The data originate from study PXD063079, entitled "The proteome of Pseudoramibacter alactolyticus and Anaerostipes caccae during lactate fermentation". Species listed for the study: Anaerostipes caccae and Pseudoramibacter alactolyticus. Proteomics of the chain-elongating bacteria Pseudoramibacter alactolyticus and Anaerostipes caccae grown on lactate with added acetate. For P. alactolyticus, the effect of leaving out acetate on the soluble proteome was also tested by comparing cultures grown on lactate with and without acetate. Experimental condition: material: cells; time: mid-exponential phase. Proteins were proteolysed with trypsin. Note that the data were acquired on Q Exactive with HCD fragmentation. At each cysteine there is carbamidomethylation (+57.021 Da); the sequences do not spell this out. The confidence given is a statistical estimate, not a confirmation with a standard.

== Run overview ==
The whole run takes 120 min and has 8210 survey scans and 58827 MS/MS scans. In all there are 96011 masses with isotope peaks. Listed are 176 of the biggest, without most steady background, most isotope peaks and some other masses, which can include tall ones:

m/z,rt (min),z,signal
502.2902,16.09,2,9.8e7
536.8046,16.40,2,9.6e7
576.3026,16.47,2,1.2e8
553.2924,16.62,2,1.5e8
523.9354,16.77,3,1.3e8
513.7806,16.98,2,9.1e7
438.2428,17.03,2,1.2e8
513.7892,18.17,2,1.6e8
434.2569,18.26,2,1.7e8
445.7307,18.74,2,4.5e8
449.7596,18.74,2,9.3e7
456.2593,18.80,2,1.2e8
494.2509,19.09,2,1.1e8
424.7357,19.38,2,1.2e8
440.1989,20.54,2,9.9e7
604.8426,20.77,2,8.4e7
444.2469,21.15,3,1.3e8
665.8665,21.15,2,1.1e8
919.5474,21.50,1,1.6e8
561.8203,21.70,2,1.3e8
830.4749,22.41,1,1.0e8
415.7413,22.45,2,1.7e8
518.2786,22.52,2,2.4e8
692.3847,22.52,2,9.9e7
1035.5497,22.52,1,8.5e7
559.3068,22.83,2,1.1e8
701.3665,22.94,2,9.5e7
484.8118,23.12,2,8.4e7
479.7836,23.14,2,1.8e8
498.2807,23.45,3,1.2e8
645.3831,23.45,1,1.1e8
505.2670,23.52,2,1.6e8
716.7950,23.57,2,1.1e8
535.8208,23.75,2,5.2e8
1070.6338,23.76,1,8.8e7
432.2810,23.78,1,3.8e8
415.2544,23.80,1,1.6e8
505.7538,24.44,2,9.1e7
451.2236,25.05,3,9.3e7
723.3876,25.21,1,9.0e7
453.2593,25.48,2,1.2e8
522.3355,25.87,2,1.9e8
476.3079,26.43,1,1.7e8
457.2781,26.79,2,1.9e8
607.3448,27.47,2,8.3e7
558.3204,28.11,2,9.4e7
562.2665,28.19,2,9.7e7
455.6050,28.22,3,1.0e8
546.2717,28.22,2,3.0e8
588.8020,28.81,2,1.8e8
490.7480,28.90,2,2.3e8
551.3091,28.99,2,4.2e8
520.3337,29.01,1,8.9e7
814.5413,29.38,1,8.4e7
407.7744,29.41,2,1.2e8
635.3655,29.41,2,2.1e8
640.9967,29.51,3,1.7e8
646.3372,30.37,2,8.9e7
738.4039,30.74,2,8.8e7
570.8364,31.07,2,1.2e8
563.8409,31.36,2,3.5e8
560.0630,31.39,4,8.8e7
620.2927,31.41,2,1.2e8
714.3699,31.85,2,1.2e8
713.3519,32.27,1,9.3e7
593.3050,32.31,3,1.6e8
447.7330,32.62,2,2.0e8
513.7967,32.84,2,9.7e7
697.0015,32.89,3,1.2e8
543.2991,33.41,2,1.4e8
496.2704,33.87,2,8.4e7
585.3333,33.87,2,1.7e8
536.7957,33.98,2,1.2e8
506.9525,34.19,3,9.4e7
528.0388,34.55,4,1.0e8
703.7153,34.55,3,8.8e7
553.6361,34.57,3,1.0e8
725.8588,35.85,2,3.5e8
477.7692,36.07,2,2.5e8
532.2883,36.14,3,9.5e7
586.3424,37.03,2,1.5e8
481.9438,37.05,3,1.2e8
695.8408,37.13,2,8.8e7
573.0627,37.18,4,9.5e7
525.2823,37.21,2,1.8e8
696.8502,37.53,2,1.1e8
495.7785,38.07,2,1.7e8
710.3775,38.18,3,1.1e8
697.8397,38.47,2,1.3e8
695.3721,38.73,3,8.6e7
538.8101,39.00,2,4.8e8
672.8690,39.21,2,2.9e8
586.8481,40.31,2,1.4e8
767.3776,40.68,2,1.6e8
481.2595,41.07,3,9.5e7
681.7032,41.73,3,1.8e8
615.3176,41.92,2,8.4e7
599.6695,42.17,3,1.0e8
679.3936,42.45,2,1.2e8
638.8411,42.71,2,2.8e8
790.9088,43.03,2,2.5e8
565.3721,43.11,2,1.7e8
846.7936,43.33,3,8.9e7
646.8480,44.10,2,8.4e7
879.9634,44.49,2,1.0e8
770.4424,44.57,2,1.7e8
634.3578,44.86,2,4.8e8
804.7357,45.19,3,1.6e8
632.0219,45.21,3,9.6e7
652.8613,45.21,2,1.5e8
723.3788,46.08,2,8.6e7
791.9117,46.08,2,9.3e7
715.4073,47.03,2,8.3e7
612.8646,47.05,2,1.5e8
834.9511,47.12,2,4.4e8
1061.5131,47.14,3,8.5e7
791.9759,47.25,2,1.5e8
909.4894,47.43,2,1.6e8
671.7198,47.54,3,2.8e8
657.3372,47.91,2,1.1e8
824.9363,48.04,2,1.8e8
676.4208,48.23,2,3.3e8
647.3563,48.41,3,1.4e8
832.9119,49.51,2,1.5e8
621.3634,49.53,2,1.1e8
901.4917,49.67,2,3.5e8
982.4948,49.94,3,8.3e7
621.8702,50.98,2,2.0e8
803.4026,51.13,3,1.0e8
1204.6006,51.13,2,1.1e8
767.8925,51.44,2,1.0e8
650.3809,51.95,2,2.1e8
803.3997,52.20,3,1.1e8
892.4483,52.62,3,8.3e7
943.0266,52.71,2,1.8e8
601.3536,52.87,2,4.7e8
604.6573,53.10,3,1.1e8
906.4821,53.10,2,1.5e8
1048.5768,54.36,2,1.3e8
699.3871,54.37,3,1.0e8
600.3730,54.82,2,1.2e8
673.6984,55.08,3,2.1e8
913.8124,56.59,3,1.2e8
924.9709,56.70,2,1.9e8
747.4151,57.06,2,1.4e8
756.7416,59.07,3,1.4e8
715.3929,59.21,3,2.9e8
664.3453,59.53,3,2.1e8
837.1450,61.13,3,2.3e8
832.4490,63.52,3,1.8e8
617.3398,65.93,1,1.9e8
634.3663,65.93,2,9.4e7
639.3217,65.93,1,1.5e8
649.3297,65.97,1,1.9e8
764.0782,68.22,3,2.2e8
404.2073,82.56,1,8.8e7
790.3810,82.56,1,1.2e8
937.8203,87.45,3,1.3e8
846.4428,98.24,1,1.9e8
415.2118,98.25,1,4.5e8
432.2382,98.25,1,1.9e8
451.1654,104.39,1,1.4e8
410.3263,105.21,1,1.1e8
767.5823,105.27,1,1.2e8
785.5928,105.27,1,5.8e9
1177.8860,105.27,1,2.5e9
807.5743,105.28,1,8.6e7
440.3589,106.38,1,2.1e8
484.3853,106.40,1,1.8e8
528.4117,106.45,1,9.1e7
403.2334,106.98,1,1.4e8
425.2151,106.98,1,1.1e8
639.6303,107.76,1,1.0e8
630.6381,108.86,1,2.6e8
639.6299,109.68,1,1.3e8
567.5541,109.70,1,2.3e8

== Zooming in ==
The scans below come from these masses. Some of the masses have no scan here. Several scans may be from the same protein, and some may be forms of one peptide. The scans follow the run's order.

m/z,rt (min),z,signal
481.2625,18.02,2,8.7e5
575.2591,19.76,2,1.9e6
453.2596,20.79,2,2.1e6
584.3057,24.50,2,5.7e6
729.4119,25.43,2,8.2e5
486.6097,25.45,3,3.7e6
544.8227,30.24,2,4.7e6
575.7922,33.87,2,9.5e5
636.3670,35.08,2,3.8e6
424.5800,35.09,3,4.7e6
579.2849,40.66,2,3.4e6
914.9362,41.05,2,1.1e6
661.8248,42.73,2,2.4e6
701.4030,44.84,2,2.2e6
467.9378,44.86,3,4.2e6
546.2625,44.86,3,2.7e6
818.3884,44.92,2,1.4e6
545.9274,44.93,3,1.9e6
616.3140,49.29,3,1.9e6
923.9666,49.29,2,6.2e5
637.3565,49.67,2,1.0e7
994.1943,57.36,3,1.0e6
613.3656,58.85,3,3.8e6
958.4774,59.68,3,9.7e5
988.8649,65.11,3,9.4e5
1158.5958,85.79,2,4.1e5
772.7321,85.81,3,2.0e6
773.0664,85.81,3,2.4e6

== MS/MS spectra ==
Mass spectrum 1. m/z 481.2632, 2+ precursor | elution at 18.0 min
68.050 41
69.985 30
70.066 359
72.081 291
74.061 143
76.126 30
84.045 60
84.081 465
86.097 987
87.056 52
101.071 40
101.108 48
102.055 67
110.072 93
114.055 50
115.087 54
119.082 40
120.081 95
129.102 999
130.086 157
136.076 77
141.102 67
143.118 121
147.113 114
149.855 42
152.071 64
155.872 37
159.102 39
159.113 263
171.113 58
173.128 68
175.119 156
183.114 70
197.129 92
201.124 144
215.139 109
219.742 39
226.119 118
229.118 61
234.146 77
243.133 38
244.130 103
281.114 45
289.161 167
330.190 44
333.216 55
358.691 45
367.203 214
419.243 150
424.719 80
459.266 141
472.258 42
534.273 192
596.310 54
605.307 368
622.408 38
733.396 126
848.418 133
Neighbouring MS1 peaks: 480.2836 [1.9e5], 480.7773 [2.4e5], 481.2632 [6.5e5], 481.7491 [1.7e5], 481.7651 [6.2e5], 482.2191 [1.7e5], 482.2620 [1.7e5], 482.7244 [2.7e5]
Fragment annotation: {"imm. L/I": 86.097, "imm. K-NH3": 84.081, "y5": 605.307, "y6++": 367.203, "y4": 534.273, "y1": 175.119, "y3": 419.243, "a2": 201.124, "y7": 848.418, "y6": 733.396, "y7++": 424.719, "b2": 229.118, "imm. K": 101.108, "y6-NH3++": 358.691, "parent-H2O++": 472.258}
Best match: LDKADMLR
Chance of being right: 99%
From: S-adenosylmethionine synthase (metK, B0MHW8, Anaerostipes caccae)

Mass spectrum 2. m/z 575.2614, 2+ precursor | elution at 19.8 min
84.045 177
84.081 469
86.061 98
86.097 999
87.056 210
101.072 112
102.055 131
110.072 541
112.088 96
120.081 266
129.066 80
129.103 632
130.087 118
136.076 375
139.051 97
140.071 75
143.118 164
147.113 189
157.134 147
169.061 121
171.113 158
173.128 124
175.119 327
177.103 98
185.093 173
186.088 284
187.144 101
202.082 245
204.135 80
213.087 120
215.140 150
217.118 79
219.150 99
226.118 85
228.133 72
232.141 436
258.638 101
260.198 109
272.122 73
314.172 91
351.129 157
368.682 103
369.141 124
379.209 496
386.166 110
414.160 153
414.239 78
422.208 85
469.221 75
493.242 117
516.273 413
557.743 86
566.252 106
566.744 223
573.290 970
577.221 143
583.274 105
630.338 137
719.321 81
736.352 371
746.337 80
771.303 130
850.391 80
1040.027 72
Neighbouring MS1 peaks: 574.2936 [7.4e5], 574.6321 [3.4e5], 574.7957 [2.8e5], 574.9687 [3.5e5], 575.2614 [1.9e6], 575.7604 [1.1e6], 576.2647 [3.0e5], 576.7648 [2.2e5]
Fragment annotation: {"y5": 573.290, "imm. H": 110.072, "y3": 379.209, "y2": 232.141, "y4": 516.273, "imm. Y": 136.076, "y6": 736.352, "y1": 175.119, "imm. F": 120.081, "int(SN)": 202.082, "parent-NH3++": 566.744, "imm. N": 87.056, "a1": 84.045, "a2": 185.093, "b4": 414.160, "b5": 577.221, "b7": 771.303, "b2": 213.087, "imm. Q": 101.072, "a4": 386.166, "parent-H2O++": 566.252, "y6++": 368.682, "imm. R-NH3": 112.088, "y6-NH3": 719.321, "y7": 850.391, "y8++": 469.221, "a3": 272.122}
Best match: (pyro)-QTSNYGHFGR
Chance of being right: 99%
From: S-adenosylmethionine synthase (metK, B0MHW8, Anaerostipes caccae)

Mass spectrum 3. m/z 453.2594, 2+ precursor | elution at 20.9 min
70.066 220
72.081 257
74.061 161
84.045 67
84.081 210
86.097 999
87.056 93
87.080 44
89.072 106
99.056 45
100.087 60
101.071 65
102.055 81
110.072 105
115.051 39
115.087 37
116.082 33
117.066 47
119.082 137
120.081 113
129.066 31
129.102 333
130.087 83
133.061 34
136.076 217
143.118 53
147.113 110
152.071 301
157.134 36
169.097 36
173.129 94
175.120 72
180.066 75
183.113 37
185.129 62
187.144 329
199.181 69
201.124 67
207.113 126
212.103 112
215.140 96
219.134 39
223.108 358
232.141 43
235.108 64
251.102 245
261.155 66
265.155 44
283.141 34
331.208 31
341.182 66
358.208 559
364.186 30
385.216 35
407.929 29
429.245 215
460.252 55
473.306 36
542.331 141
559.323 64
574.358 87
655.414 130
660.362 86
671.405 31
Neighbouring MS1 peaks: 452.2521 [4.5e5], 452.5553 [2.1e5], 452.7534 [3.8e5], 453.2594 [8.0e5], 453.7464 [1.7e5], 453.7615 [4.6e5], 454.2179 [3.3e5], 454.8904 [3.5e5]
Fragment annotation: {"imm. L/I": 86.097, "y4": 358.208, "y1-H2O": 129.102, "a2": 187.144, "imm. V": 72.081, "imm. P": 70.066, "imm. Y": 136.076, "y5": 429.245, "imm. K-NH3": 84.081, "a1": 74.061, "int(YA-CO)": 207.113, "int(GPG)": 212.103, "y1": 147.113, "b2": 215.140, "y1-NH3": 130.087, "y4-NH3": 341.182, "int(AG-CO)": 101.071, "int(YA)": 235.108, "int(AGPG)": 283.141, "int(AG)": 129.066}
Best match: TLVYAGPGK
Chance of being right: 55%
Alternatives: another sequence or form 45%
From: Chlorophyll synthesis pathway protein BchC (ANACAC_02186, B0MFT6, Anaerostipes caccae), if the peptide is right

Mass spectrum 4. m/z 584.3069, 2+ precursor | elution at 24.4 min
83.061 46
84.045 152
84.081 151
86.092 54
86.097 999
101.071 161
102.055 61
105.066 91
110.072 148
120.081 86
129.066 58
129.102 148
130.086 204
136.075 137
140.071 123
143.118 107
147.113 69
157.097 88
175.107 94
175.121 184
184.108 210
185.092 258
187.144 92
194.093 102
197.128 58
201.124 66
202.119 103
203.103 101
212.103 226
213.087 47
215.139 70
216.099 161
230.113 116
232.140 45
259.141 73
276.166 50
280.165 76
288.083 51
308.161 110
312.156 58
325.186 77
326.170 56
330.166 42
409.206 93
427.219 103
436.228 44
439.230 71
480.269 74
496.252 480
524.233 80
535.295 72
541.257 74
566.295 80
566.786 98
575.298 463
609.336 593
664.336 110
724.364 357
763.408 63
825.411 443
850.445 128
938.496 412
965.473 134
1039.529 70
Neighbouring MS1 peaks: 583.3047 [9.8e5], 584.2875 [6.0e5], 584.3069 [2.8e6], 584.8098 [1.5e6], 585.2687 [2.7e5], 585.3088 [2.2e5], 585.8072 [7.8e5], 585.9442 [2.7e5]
Fragment annotation: {"imm. L/I": 86.097, "y5": 609.336, "y4": 496.252, "parent-H2O++": 575.298, "y7": 825.411, "y8": 938.496, "y6": 724.364, "b2-H2O": 212.103, "y1": 175.121, "a1": 101.071, "imm. Q-NH3": 84.045, "imm. Y": 136.075, "b2": 230.113, "b4-NH3": 427.219, "a2": 202.119, "int(TL-CO)": 187.144, "b3-H2O": 325.186, "b5-H2O": 541.257, "y2-NH3": 259.141, "y3": 439.230, "int(TL)": 215.139, "int(LTD-H2O)": 312.156, "int(TL-H2O)": 197.128, "b3-NH3": 326.170, "y2": 276.166, "b2-NH3": 213.087, "int(LTD)": 330.166}
Best match: QTLTDIGYTR
Chance of being right: 99%
From: S-adenosylmethionine synthase (metK, B0MHW8, Anaerostipes caccae)
Apparently also in the isolation window: TTDSVEVNFR, 2+, precursor 584.29. Ions: b2 203.103, y3 436.228, y4 535.295, y6 763.408, y7 850.445, y8 965.473

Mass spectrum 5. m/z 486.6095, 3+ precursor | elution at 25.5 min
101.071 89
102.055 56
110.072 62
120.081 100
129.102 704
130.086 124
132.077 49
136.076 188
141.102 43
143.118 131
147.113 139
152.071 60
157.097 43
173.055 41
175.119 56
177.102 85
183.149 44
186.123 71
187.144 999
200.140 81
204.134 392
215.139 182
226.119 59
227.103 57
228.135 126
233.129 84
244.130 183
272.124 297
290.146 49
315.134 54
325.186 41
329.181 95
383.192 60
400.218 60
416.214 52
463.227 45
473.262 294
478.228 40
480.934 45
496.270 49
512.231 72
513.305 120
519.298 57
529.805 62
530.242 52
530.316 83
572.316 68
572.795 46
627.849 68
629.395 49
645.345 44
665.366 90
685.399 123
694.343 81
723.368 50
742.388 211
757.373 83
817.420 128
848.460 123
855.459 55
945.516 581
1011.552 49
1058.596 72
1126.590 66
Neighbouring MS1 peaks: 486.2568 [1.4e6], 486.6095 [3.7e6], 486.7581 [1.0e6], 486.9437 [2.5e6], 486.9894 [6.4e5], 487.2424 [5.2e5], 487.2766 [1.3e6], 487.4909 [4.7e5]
Fragment annotation: {"y1-H2O": 129.102, "y8": 945.516, "y2": 204.134, "int(DGV)": 272.124, "y8++": 473.262, "int(PYLRPD)": 742.388, "imm. Y": 136.076, "b2": 244.130, "y1": 147.113, "y1-NH3": 130.086, "y6": 685.399, "y7": 848.460, "b5": 513.305, "y12++": 665.366, "y9": 1058.596, "y2-H2O": 186.123, "b11++": 627.849, "y5": 572.316, "y9++": 529.805, "b4-NH3": 383.192, "b4": 400.218, "b2-H2O": 226.119, "b2-NH3": 227.103, "y4": 416.214, "parent-NH3+++": 480.934}
Best match: KDGVLPYLRPDGK
Chance of being right: 99%
From: S-adenosylmethionine synthase (metK, B0MHW8, Anaerostipes caccae)

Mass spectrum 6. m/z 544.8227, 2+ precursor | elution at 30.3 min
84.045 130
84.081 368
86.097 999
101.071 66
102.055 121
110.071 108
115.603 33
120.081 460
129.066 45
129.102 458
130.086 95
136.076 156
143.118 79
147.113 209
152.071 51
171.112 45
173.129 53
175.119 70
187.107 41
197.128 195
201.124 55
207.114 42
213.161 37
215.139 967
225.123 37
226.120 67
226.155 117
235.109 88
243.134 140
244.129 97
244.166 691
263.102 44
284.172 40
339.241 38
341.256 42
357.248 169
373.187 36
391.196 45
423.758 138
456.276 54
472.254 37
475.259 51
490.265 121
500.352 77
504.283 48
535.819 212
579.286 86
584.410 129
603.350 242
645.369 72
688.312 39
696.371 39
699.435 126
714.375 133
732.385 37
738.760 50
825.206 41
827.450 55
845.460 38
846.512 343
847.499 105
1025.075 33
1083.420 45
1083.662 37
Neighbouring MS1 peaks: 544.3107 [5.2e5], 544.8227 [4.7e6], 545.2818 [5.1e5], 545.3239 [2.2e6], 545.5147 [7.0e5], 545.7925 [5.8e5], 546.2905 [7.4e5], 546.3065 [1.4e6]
Fragment annotation: {"imm. L/I": 86.097, "a2": 215.139, "y2": 244.166, "imm. F": 120.081, "y1-H2O": 129.102, "imm. K-NH3": 84.081, "y7": 846.512, "parent-H2O++": 535.819, "y1": 147.113, "y3": 357.248, "b2": 243.134, "y7++": 423.758, "b6-H2O": 714.375, "imm. E-H2O": 84.045, "y5": 584.410, "y6": 699.435, "int(FDKV)": 490.265, "a1": 102.055, "y2-H2O": 226.155, "int(DK)": 244.129, "y1-NH3": 130.086, "int(FD-CO)": 235.109, "int(IFDK)": 504.283, "int(FDK)": 391.196, "int(FD)": 263.102, "int(KVL)": 341.256, "y3-H2O": 339.241, "b2-H2O": 225.123, "b6": 732.385, "int(VL)": 213.161}
Best match: EIFDKVLPK
Chance of being right: 99%
From: S-adenosylmethionine synthase (metK, B0MHW8, Anaerostipes caccae)

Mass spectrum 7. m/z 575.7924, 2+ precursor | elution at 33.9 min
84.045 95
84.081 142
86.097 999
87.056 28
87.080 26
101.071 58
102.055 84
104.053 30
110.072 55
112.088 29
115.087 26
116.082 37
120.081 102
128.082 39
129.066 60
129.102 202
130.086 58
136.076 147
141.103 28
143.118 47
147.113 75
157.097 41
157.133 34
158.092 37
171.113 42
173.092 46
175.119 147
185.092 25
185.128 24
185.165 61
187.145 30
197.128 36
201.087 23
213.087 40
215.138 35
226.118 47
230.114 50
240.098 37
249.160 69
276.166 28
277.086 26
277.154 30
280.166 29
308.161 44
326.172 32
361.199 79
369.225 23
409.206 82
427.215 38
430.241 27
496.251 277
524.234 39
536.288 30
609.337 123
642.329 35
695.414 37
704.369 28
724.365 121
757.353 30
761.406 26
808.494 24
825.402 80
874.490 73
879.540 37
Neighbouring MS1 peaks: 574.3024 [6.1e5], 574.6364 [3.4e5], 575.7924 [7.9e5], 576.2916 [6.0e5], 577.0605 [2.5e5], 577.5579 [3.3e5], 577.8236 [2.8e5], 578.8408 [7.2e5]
Compared with scan 4, this peptide measures about 17.03 Da lighter. Recurring here: scan 4's y1, y2, y4, y5, y6 and y7. Moved by the same mass: scan 4's b2 to 213.087.
Fragment annotation: {"imm. L/I": 86.097, "y4": 496.251, "y1": 175.119, "imm. Y": 136.076, "y5": 609.337, "y6": 724.365, "a1": 84.045, "b4-H2O": 409.206, "y7": 825.402, "imm. Q": 101.071, "int(IG-CO)": 143.118, "b3-H2O": 308.161, "int(IG)": 171.113, "b2": 213.087, "b5-H2O": 524.234, "b4": 427.215, "y1-NH3": 158.092, "int(TL-H2O)": 197.128, "int(TL)": 215.138, "b3": 326.172, "int(TL-CO)": 187.145, "imm. R-NH3": 112.088, "y2": 276.166, "a2": 185.092}
Best match: (pyro)-QTLTDIGYTR
Chance of being right: 99%
From: S-adenosylmethionine synthase (metK, B0MHW8, Anaerostipes caccae)

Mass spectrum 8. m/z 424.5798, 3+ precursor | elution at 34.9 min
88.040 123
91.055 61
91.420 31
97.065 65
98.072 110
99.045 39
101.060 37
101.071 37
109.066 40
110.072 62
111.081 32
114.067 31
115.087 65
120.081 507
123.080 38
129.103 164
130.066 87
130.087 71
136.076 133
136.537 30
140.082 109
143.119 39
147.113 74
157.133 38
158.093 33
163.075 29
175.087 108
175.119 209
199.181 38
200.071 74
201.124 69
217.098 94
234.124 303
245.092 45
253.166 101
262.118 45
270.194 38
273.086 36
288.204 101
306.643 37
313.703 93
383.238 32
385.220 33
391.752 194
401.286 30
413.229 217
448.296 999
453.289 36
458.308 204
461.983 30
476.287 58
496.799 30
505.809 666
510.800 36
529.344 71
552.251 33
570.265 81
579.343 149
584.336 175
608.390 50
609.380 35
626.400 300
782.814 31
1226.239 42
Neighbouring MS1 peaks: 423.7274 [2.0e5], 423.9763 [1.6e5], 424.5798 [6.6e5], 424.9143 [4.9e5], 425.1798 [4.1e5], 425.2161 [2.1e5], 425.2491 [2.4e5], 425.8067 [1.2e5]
Fragment annotation: {"y8++": 448.296, "y9++": 505.809, "imm. F": 120.081, "a2": 234.124, "y6": 626.400, "y1": 175.119, "y4": 458.308, "y7++": 391.752, "y10++": 579.343, "imm. D": 88.040, "y2": 288.204, "y6++": 313.703, "y5": 529.344, "b2-NH3": 245.092, "b2": 262.118, "y2-H2O": 270.194, "int(DLR)": 385.220, "y1-NH3": 158.093, "y7-NH3++": 383.238, "y9-H2O++": 496.799, "y3": 401.286}
Best match: NFDLRPAGIIR
Chance of being right: 99%
From: S-adenosylmethionine synthase (metK, B0MHW8, Anaerostipes caccae)

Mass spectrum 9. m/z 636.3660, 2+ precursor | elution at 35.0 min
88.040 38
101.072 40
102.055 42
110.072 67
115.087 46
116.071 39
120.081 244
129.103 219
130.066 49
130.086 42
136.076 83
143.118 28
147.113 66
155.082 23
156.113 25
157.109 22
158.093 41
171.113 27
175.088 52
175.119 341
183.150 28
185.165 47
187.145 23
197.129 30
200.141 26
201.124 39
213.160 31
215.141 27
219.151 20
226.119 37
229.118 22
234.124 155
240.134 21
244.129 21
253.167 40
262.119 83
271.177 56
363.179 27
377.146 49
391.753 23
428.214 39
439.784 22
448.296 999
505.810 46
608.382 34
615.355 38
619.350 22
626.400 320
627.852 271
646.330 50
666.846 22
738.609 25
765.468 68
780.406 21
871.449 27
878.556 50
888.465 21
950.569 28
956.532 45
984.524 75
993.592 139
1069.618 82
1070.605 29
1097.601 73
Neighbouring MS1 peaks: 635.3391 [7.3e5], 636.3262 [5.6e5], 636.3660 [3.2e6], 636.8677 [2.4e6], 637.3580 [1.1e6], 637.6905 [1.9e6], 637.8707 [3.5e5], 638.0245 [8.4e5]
Same neutral mass as scan 8, at another charge and at about the same time. Recurring here: scan 8's b2, y1, y6, y7++, y8++ and y9++.
Fragment annotation: {"y8++": 448.296, "y1": 175.119, "y6": 626.400, "parent-NH3++": 627.852, "imm. F": 120.081, "a2": 234.124, "y9-NH3": 993.592, "b2": 262.119, "b9": 984.524, "y7-NH3": 765.468, "y2-NH3": 271.177, "b5": 646.330, "y8-NH3": 878.556, "b3": 377.146, "y9++": 505.810, "a9": 956.532, "y1-NH3": 158.093, "int(DL-CO)": 201.124, "imm. D": 88.040, "int(PAG)": 226.119, "int(GI-CO)": 143.118, "int(GI)": 171.113, "b8": 871.449, "y7++": 391.753, "int(DL)": 229.118, "y8-NH3++": 439.784, "y1-H2O": 157.109}
Best match: NFDLRPAGIIR
Chance of being right: 99%
From: S-adenosylmethionine synthase (metK, B0MHW8, Anaerostipes caccae)

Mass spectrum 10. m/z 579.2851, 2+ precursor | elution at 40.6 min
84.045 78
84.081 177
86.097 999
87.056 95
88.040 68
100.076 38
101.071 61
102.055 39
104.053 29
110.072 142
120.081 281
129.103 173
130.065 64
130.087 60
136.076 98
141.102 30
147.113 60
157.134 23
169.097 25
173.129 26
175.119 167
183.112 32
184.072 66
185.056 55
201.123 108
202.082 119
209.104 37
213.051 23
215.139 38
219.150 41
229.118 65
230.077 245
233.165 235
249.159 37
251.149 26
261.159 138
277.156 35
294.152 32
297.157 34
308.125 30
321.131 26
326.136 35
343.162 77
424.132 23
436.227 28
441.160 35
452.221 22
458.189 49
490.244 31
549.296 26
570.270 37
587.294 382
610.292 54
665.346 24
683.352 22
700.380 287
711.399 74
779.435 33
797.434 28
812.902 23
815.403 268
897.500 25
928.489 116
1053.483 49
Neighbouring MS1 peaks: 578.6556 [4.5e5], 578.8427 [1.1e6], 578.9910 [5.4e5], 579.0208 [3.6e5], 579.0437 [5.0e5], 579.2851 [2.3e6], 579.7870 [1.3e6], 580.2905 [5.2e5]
Fragment annotation: {"imm. L/I": 86.097, "y4": 587.294, "y5": 700.380, "y6": 815.403, "b2": 230.077, "y1": 175.119, "a2": 202.082, "y7": 928.489, "int(DL-CO)": 201.123, "a1": 87.056, "imm. E-H2O": 84.045, "b3": 343.162, "imm. D": 88.040, "int(DL)": 229.118, "b4": 458.189, "imm. E": 102.055, "b3-NH3": 326.136, "b4-NH3": 441.160, "y4++": 294.152, "y3": 490.244, "b2-NH3": 213.051, "y5-NH3": 683.352}
Best match: NDLDLPWER
Chance of being right: 99%
From: S-adenosylmethionine synthase (metK, B0MHW8, Anaerostipes caccae)

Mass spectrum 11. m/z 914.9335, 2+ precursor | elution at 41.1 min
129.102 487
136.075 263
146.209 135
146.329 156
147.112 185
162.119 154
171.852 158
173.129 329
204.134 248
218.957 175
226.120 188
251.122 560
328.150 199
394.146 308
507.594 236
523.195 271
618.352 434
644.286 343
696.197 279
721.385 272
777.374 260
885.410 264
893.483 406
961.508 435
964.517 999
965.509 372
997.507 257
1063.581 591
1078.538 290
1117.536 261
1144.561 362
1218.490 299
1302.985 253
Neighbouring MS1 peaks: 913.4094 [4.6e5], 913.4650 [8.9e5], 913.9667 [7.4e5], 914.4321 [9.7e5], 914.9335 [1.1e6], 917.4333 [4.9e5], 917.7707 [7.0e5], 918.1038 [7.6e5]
Fragment annotation: {"y9": 964.517, "y10": 1063.581, "a2": 251.122, "y1-H2O": 129.102, "y6": 618.352, "y8": 893.483, "b3": 394.146, "b4": 523.195, "y2": 204.134, "y1": 147.112}
Best match: MFDENQVAFQTAELGK selected as M+1
Chance of being right: 95%
From: M18 family aminopeptidase (ANACAC_01157, B0MC66, Anaerostipes caccae)

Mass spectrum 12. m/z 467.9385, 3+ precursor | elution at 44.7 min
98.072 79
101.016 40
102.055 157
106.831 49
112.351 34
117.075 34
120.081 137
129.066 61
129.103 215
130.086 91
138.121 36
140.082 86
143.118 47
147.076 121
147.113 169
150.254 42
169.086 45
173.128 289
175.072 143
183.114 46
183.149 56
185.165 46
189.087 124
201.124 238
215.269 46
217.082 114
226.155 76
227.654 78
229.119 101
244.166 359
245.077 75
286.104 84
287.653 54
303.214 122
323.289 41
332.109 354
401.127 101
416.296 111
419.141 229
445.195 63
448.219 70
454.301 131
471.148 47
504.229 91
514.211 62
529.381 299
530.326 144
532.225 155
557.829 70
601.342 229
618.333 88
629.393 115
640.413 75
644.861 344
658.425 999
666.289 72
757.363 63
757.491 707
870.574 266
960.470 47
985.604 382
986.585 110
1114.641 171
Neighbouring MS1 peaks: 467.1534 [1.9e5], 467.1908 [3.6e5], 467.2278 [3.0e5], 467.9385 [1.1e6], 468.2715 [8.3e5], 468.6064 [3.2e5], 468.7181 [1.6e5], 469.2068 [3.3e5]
Fragment annotation: {"y5": 658.425, "y6": 757.491, "y8": 985.604, "int(SED)": 332.109, "y11++": 644.861, "y4": 529.381, "a2": 173.128, "y7": 870.574, "b2": 201.124, "int(SSED)": 419.141, "y10++": 601.342, "y1-H2O": 129.103, "y9": 1114.641, "y1": 147.113, "imm. E": 102.055, "b5": 532.225, "int(SS)": 175.072, "int(SE-CO)": 189.087, "y2": 303.214, "int(SS-CO)": 147.076, "int(SE)": 217.082, "y3": 416.296, "int(DL)": 229.119, "a5": 504.229, "y1-NH3": 130.086, "int(ED)": 245.077, "y5-H2O": 640.413, "y9++": 557.829, "int(SEDL)": 445.195, "b5-H2O": 514.211, "b2-H2O": 183.114}
Best match: ISSEDLVELIRK
Chance of being right: 99%
From: S-adenosylmethionine synthase (metK, B0MHW8, Anaerostipes caccae)

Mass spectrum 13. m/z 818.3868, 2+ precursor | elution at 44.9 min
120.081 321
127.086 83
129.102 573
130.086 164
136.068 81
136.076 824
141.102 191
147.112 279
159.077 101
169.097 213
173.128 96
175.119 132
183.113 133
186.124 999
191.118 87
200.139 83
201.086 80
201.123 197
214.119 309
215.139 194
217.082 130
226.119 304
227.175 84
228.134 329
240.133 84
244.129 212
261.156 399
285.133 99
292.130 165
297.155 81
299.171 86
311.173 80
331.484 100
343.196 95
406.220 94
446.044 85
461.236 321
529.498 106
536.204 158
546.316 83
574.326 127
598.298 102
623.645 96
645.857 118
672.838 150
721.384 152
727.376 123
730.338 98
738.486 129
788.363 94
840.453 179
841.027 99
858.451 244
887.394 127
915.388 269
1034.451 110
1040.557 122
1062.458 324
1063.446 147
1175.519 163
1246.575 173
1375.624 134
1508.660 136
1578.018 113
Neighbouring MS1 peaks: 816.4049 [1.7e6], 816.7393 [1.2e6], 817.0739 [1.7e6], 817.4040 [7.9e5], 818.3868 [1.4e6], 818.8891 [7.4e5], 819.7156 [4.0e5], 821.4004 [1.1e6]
Fragment annotation: {"imm. Y": 136.076, "y1-H2O": 129.102, "y2": 261.156, "b9": 1062.458, "imm. F": 120.081, "y4": 461.236, "y1": 147.112, "b8": 915.388, "y7": 858.451, "y2-NH3": 244.129, "b11": 1246.575, "b3": 292.130, "y1-NH3": 130.086, "b5": 536.204, "y6": 721.384, "y11++": 672.838, "b12": 1375.624, "y5": 574.326, "a8": 887.394}
Best match: AGYEDLEHFIAENK
Chance of being right: 99%
From: M18 family aminopeptidase (ANACAC_01157, B0MC66, Anaerostipes caccae)

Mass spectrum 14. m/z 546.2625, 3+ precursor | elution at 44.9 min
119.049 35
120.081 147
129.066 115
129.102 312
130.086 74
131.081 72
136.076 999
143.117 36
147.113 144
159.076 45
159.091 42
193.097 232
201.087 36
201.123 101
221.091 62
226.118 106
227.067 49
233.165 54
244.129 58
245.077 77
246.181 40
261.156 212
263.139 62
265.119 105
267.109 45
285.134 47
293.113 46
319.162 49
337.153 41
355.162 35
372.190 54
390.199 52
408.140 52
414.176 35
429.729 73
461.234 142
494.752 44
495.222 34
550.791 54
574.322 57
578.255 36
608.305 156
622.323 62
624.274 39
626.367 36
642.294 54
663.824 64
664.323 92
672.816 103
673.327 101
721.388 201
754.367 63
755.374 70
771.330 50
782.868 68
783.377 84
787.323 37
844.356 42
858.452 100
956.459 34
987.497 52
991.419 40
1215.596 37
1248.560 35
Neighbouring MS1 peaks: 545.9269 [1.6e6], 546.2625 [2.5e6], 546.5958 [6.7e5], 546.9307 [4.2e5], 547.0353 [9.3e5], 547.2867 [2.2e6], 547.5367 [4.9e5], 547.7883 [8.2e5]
Fragment annotation: {"imm. Y": 136.076, "y1-H2O": 129.102, "int(GY-CO)": 193.097, "y2": 261.156, "y6": 721.388, "y10++": 608.305, "imm. F": 120.081, "y1": 147.113, "y4": 461.234, "b2": 129.066, "int(YE-CO)": 265.119, "y7": 858.452, "y11-H2O++ isotope": 664.323, "y13++ isotope": 783.377, "int(ED)": 245.077, "y1-NH3": 130.086, "y7++": 429.729, "y2++": 131.081, "y13++": 782.868, "y11-H2O++": 663.824, "y12++": 754.367, "int(GY)": 221.091, "y2-NH3": 244.129, "y5": 574.322, "y3-H2O": 372.190, "y9++": 550.791, "y8": 987.497, "y3": 390.199, "int(YED)": 408.140, "int(ED-H2O)": 227.067, "int(HF)": 285.134, "int(YE)": 293.113, "int(EH)": 267.109, "y10": 1215.596, "int(AE)": 201.087, "int(EHF)": 414.176, "int(DLEH)": 495.222}
Best match: AGYEDLEHFIAENK selected as M+1
Chance of being right: 99%
From: M18 family aminopeptidase (ANACAC_01157, B0MC66, Anaerostipes caccae)

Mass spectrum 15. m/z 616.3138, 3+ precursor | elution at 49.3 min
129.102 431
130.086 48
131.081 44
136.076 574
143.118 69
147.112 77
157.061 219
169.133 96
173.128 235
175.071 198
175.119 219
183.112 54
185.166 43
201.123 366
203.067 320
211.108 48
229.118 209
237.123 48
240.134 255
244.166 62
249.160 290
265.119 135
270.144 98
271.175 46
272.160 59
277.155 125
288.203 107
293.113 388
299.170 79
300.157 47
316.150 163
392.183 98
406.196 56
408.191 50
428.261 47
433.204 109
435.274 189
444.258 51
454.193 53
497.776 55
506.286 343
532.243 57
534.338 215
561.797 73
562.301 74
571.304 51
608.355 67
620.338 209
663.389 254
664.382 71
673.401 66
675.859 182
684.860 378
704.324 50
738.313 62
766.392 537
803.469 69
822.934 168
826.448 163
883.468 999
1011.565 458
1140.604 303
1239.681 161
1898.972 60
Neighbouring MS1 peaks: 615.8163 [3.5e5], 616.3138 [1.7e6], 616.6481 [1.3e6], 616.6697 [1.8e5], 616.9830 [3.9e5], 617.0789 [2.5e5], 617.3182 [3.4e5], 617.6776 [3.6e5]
Fragment annotation: {"y7": 883.468, "imm. Y": 136.076, "y12++": 766.392, "y8": 1011.565, "int(YE)": 293.113, "y11++": 684.860, "int(DL-CO)": 201.123, "y8++": 506.286, "b2": 203.067, "y9": 1140.604, "int(LY-CO)": 249.160, "y5": 663.389, "y1": 175.119, "y4": 534.338, "y10++": 620.338, "int(DL)": 229.118, "a2": 175.071, "y3": 435.274, "y11-H2O++": 675.859, "y13++": 822.934, "b3": 316.150, "y6": 826.448, "y10": 1239.681, "int(YE-CO)": 265.119, "int(LY)": 277.155, "y2": 288.203, "int(DLY)": 392.183, "y9-NH3++": 562.301, "y9-H2O++": 561.797, "int(LYE)": 406.196, "y8-NH3++": 497.776, "y2-NH3": 271.175}
Best match: SDLYEVEKGYEVFLR
Chance of being right: 99%
From: M18 family aminopeptidase (ANACAC_01157, B0MC66, Anaerostipes caccae)

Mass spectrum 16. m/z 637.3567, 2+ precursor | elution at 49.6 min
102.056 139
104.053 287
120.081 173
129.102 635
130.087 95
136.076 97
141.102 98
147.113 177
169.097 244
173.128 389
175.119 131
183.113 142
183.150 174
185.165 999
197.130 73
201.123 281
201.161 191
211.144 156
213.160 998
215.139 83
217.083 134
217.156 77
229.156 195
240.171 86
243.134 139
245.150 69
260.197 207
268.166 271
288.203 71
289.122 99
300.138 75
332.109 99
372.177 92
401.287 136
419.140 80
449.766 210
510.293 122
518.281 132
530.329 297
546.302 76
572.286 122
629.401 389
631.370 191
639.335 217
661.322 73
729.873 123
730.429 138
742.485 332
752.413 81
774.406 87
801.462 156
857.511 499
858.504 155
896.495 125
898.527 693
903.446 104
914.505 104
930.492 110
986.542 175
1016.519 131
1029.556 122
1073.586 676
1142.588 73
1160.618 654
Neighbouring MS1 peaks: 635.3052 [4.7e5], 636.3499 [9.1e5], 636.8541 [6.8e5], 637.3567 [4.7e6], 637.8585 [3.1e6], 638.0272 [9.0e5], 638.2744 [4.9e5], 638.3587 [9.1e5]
Against scan 12, this peptide measures about 128.09 Da lighter. Recurring here: that scan's b2. Shifted by that mass: scan 12's y2 to 175.119 (y1 here), y3 to 288.203 (y2 here), y4 to 401.287 (y3 here), y5 to 530.329 (y4 here), y6 to 629.401 (y5 here).
Fragment annotation: {"y9": 1073.586, "y10": 1160.618, "y7": 857.511, "a2": 173.128, "y5": 629.401, "y6": 742.485, "y4": 530.329, "b2": 201.123, "y8": 986.542, "b2-H2O": 183.113, "imm. E": 102.056, "y3": 401.287, "y1": 175.119, "int(SED)": 332.109, "int(SSED)": 419.140, "y2": 288.203}
Best match: ISSEDLVELIR
Chance of being right: 99%
From: S-adenosylmethionine synthase (metK, B0MHW8, Anaerostipes caccae)

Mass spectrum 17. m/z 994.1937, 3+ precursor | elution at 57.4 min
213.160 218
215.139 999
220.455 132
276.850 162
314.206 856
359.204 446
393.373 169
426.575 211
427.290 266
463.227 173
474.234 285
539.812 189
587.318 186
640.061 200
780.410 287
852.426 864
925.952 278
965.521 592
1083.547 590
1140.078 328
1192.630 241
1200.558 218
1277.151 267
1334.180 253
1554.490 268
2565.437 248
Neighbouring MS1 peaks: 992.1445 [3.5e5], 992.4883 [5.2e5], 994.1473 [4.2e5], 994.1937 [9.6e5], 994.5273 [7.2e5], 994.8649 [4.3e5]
Fragment annotation: {"b2": 215.139, "y8": 852.426, "b3": 314.206, "y9": 965.521, "y3": 359.204, "y4": 474.234, "y17++": 925.952, "y23++": 1277.151, "b4": 427.290, "y11": 1192.630, "int(IV)": 213.160, "y10++": 539.812, "y5": 587.318}
Best match: TIVLFQIGEKPM(ox)EDGLNILGAHIDSPR selected as M+1
Chance of being right: 75%
Alternatives: TIVLFQIGEKPM(ox)EDGLN(deam)ILGAHIDSPR 5%; TIVLFQIGEKP(ox)MEDGLNILGAHIDSPR selected as M+1 5%
From: M18 family aminopeptidase (ANACAC_01157, B0MC66, Anaerostipes caccae)

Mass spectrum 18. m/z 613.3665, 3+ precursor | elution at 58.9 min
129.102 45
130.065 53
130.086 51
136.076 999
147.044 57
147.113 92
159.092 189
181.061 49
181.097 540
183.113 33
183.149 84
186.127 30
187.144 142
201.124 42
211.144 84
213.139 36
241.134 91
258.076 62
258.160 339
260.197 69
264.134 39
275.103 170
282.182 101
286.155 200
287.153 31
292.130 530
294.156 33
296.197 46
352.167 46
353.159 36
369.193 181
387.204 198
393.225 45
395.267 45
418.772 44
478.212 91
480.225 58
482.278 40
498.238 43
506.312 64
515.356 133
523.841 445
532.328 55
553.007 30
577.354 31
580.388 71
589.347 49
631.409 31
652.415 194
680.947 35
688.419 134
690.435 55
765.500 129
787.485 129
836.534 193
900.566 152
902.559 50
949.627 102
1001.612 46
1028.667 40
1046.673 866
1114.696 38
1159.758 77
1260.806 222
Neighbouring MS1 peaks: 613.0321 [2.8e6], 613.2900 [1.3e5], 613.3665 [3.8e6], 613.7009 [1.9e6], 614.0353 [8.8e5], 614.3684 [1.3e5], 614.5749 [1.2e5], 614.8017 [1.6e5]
Fragment annotation: {"imm. Y": 136.076, "y10": 1046.673, "b2": 292.130, "y10++": 523.841, "int(WV-CO)": 258.160, "y12": 1260.806, "int(WV)": 286.155, "int(WVT)": 387.204, "y6": 652.415, "y8": 836.534, "imm. W": 159.092, "int(WVT-H2O)": 369.193, "b2-NH3": 275.103, "y5": 515.356, "y7": 765.500, "y9": 949.627, "int(PLA)": 282.182, "y1": 147.113, "b3": 478.212, "int(LP-CO)": 183.149, "int(LP)": 211.144, "y11": 1159.758, "y11++": 580.388, "y2": 260.197, "int(PLALH)": 532.328, "y1-NH3": 130.086, "int(PLALHG)": 589.347, "int(HGVV)": 393.225, "y1-H2O": 129.102, "int(LPLA)": 395.267, "y8++": 418.772, "int(VT)": 201.124, "a2": 264.134, "int(VT-H2O)": 183.113, "int(HGV)": 294.156}
Best match: YQWVTLPLALHGVVIK selected as M+1
Chance of being right: 99%
From: M18 family aminopeptidase (ANACAC_01157, B0MC66, Anaerostipes caccae)

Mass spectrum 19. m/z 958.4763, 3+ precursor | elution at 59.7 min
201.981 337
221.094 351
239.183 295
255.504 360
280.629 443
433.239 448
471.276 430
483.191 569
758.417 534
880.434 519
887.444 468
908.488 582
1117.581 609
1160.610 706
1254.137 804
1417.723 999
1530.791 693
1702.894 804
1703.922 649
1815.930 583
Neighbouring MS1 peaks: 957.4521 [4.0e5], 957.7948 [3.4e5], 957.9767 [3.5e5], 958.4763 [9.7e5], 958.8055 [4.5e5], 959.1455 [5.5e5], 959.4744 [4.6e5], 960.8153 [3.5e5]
Fragment annotation: {"y13": 1417.723, "y16": 1702.894, "y22++": 1160.610, "y14": 1530.791, "y17++": 908.488, "b4": 483.191, "y9-NH3++": 471.276, "b2": 221.094}
Best match: YGFDASTCGVITAIDEQSKDIALGVDK
Chance of being right: 90%
From: S-adenosylmethionine synthase (metK, B0MHW8, Anaerostipes caccae)

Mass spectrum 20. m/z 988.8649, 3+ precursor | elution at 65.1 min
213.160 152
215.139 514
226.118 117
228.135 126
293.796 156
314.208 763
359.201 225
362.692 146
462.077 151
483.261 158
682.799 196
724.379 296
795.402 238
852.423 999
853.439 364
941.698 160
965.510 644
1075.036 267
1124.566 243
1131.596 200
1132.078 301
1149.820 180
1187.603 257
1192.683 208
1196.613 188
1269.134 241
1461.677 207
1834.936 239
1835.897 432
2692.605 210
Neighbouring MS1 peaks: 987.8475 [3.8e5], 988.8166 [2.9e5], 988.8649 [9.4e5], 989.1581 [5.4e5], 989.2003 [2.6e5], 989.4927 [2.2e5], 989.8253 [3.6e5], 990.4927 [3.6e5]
Fragment annotation: {"y8": 852.423, "b3": 314.208, "y9": 965.510, "b2": 215.139, "y6": 724.379, "y20++": 1075.036, "y23++": 1269.134, "y17": 1834.936, "y7": 795.402, "y3": 359.201, "y21++": 1131.596, "y9++": 483.261, "int(IV)": 213.160, "y6++": 362.692, "int(LN)": 228.135}
Best match: TIVLFQIGEKPMEDGLNILGAHIDSPR selected as M+1
Chance of being right: 90%
From: M18 family aminopeptidase (ANACAC_01157, B0MC66, Anaerostipes caccae)

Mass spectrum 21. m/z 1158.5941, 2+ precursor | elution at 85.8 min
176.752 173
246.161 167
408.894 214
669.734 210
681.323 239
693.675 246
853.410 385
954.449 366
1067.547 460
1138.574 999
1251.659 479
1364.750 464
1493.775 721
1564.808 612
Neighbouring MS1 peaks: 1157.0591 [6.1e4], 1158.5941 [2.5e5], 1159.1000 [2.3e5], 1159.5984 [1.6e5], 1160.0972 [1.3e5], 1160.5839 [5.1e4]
Fragment annotation: {"y10": 1138.574, "y13": 1493.775, "y14": 1564.808, "y11": 1251.659, "y12": 1364.750, "y9": 1067.547, "y7": 853.410, "y8": 954.449}
Best match: FFENTLAEIIALTGEYSELR
Chance of being right: 90%
From: M18 family aminopeptidase (ANACAC_01157, B0MC66, Anaerostipes caccae)

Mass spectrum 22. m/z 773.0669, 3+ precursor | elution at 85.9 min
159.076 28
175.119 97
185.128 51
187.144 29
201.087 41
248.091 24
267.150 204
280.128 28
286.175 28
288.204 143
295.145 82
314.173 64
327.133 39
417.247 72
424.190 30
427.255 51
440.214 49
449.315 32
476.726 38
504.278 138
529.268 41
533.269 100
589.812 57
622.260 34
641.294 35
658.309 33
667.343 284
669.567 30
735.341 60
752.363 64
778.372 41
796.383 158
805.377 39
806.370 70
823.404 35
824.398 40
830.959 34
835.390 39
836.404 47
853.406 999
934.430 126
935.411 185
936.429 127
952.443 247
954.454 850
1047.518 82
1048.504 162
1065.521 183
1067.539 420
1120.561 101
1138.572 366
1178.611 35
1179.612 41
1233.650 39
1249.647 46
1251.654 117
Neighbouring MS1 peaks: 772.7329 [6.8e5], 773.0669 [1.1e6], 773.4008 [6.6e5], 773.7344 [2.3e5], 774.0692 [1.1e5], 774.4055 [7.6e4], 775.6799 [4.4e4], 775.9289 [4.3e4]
Fragment annotation: {"y7": 853.406, "y8": 954.454, "y9": 1067.539, "y10": 1138.572, "y5": 667.343, "b8": 952.443, "a2": 267.150, "b8-NH3": 935.411, "b9": 1065.521, "b9-NH3": 1048.504, "y6": 796.383, "y2": 288.204, "y4": 504.278, "b8-H2O": 934.430, "y11": 1251.654, "y10-H2O": 1120.561, "y1": 175.119, "b2": 295.145, "b9-H2O": 1047.518, "y3": 417.247, "b7-NH3": 806.370, "int(LAE)": 314.173, "b6": 752.363, "b6-NH3": 735.341, "int(LA)": 185.128, "int(LAEI)": 427.255, "b11": 1249.647, "y6-H2O": 778.372, "int(AE)": 201.087, "b10 isotope": 1179.612, "y11-H2O": 1233.650, "y7-H2O": 835.390, "b7": 823.404, "b10": 1178.611, "b3": 424.190, "int(TLA)": 286.175, "int(TG)": 159.076}
Best match: FFENTLAEIIALTGEYSELR selected as M+1
Chance of being right: 99%
From: M18 family aminopeptidase (ANACAC_01157, B0MC66, Anaerostipes caccae)

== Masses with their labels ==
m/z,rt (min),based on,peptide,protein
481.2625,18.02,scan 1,LDKADMLR,metK
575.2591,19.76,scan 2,(pyro)-QTSNYGHFGR,metK
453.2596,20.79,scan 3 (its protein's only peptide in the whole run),TLVYAGPGK (uncertain),"Chlorophyll synthesis pathway protein BchC (B0MFT6), if the peptide is right (rests on one peptide)"
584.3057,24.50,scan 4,QTLTDIGYTR,metK
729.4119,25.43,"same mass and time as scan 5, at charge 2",KDGVLPYLRPDGK,metK
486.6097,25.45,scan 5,KDGVLPYLRPDGK,metK
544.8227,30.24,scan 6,EIFDKVLPK,metK
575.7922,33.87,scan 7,(pyro)-QTLTDIGYTR,metK
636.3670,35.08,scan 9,NFDLRPAGIIR,metK
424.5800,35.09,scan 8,NFDLRPAGIIR,metK
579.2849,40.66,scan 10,NDLDLPWER,metK
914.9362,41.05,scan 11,MFDENQVAFQTAELGK selected as M+1,M18 family aminopeptidase (B0MC66)
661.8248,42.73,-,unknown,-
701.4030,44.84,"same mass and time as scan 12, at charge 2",ISSEDLVELIRK,metK
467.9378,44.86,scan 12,ISSEDLVELIRK,metK
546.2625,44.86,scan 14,AGYEDLEHFIAENK selected as M+1,M18 family aminopeptidase (B0MC66)
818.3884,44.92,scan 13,AGYEDLEHFIAENK,M18 family aminopeptidase (B0MC66)
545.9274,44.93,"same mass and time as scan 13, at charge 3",AGYEDLEHFIAENK,M18 family aminopeptidase (B0MC66)
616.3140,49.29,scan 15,SDLYEVEKGYEVFLR,M18 family aminopeptidase (B0MC66)
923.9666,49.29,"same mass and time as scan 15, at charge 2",SDLYEVEKGYEVFLR,M18 family aminopeptidase (B0MC66)
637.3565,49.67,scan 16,ISSEDLVELIR,metK
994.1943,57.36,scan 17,TIVLFQIGEKPM(ox)EDGLNILGAHIDSPR selected as M+1 (modification uncertain),M18 family aminopeptidase (B0MC66)
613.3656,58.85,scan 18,YQWVTLPLALHGVVIK selected as M+1,M18 family aminopeptidase (B0MC66)
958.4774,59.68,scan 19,YGFDASTCGVITAIDEQSKDIALGVDK,metK
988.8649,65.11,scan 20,TIVLFQIGEKPMEDGLNILGAHIDSPR selected as M+1,M18 family aminopeptidase (B0MC66)
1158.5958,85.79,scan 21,FFENTLAEIIALTGEYSELR,M18 family aminopeptidase (B0MC66)
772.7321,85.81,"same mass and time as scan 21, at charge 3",FFENTLAEIIALTGEYSELR,M18 family aminopeptidase (B0MC66)
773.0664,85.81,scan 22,FFENTLAEIIALTGEYSELR selected as M+1,M18 family aminopeptidase (B0MC66)

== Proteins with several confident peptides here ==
- Scans 1, 2, 4, 5, 6, 7, 8, 9, 10, 12, 16 and 19: 10 peptides of S-adenosylmethionine synthase (metK, B0MHW8, Anaerostipes caccae). These scans cover residues 81-90, 93-119, 175-187, 228-236, 343-365 and 376-402 of its 406 residues.
- Scans 11, 13, 14, 15, 17, 18, 20, 21 and 22: 6 peptides of M18 family aminopeptidase (ANACAC_01157, B0MC66, Anaerostipes caccae). These scans cover residues 49-62, 78-104, 132-147, 302-321, 388-403 and 443-457 of its 459 residues.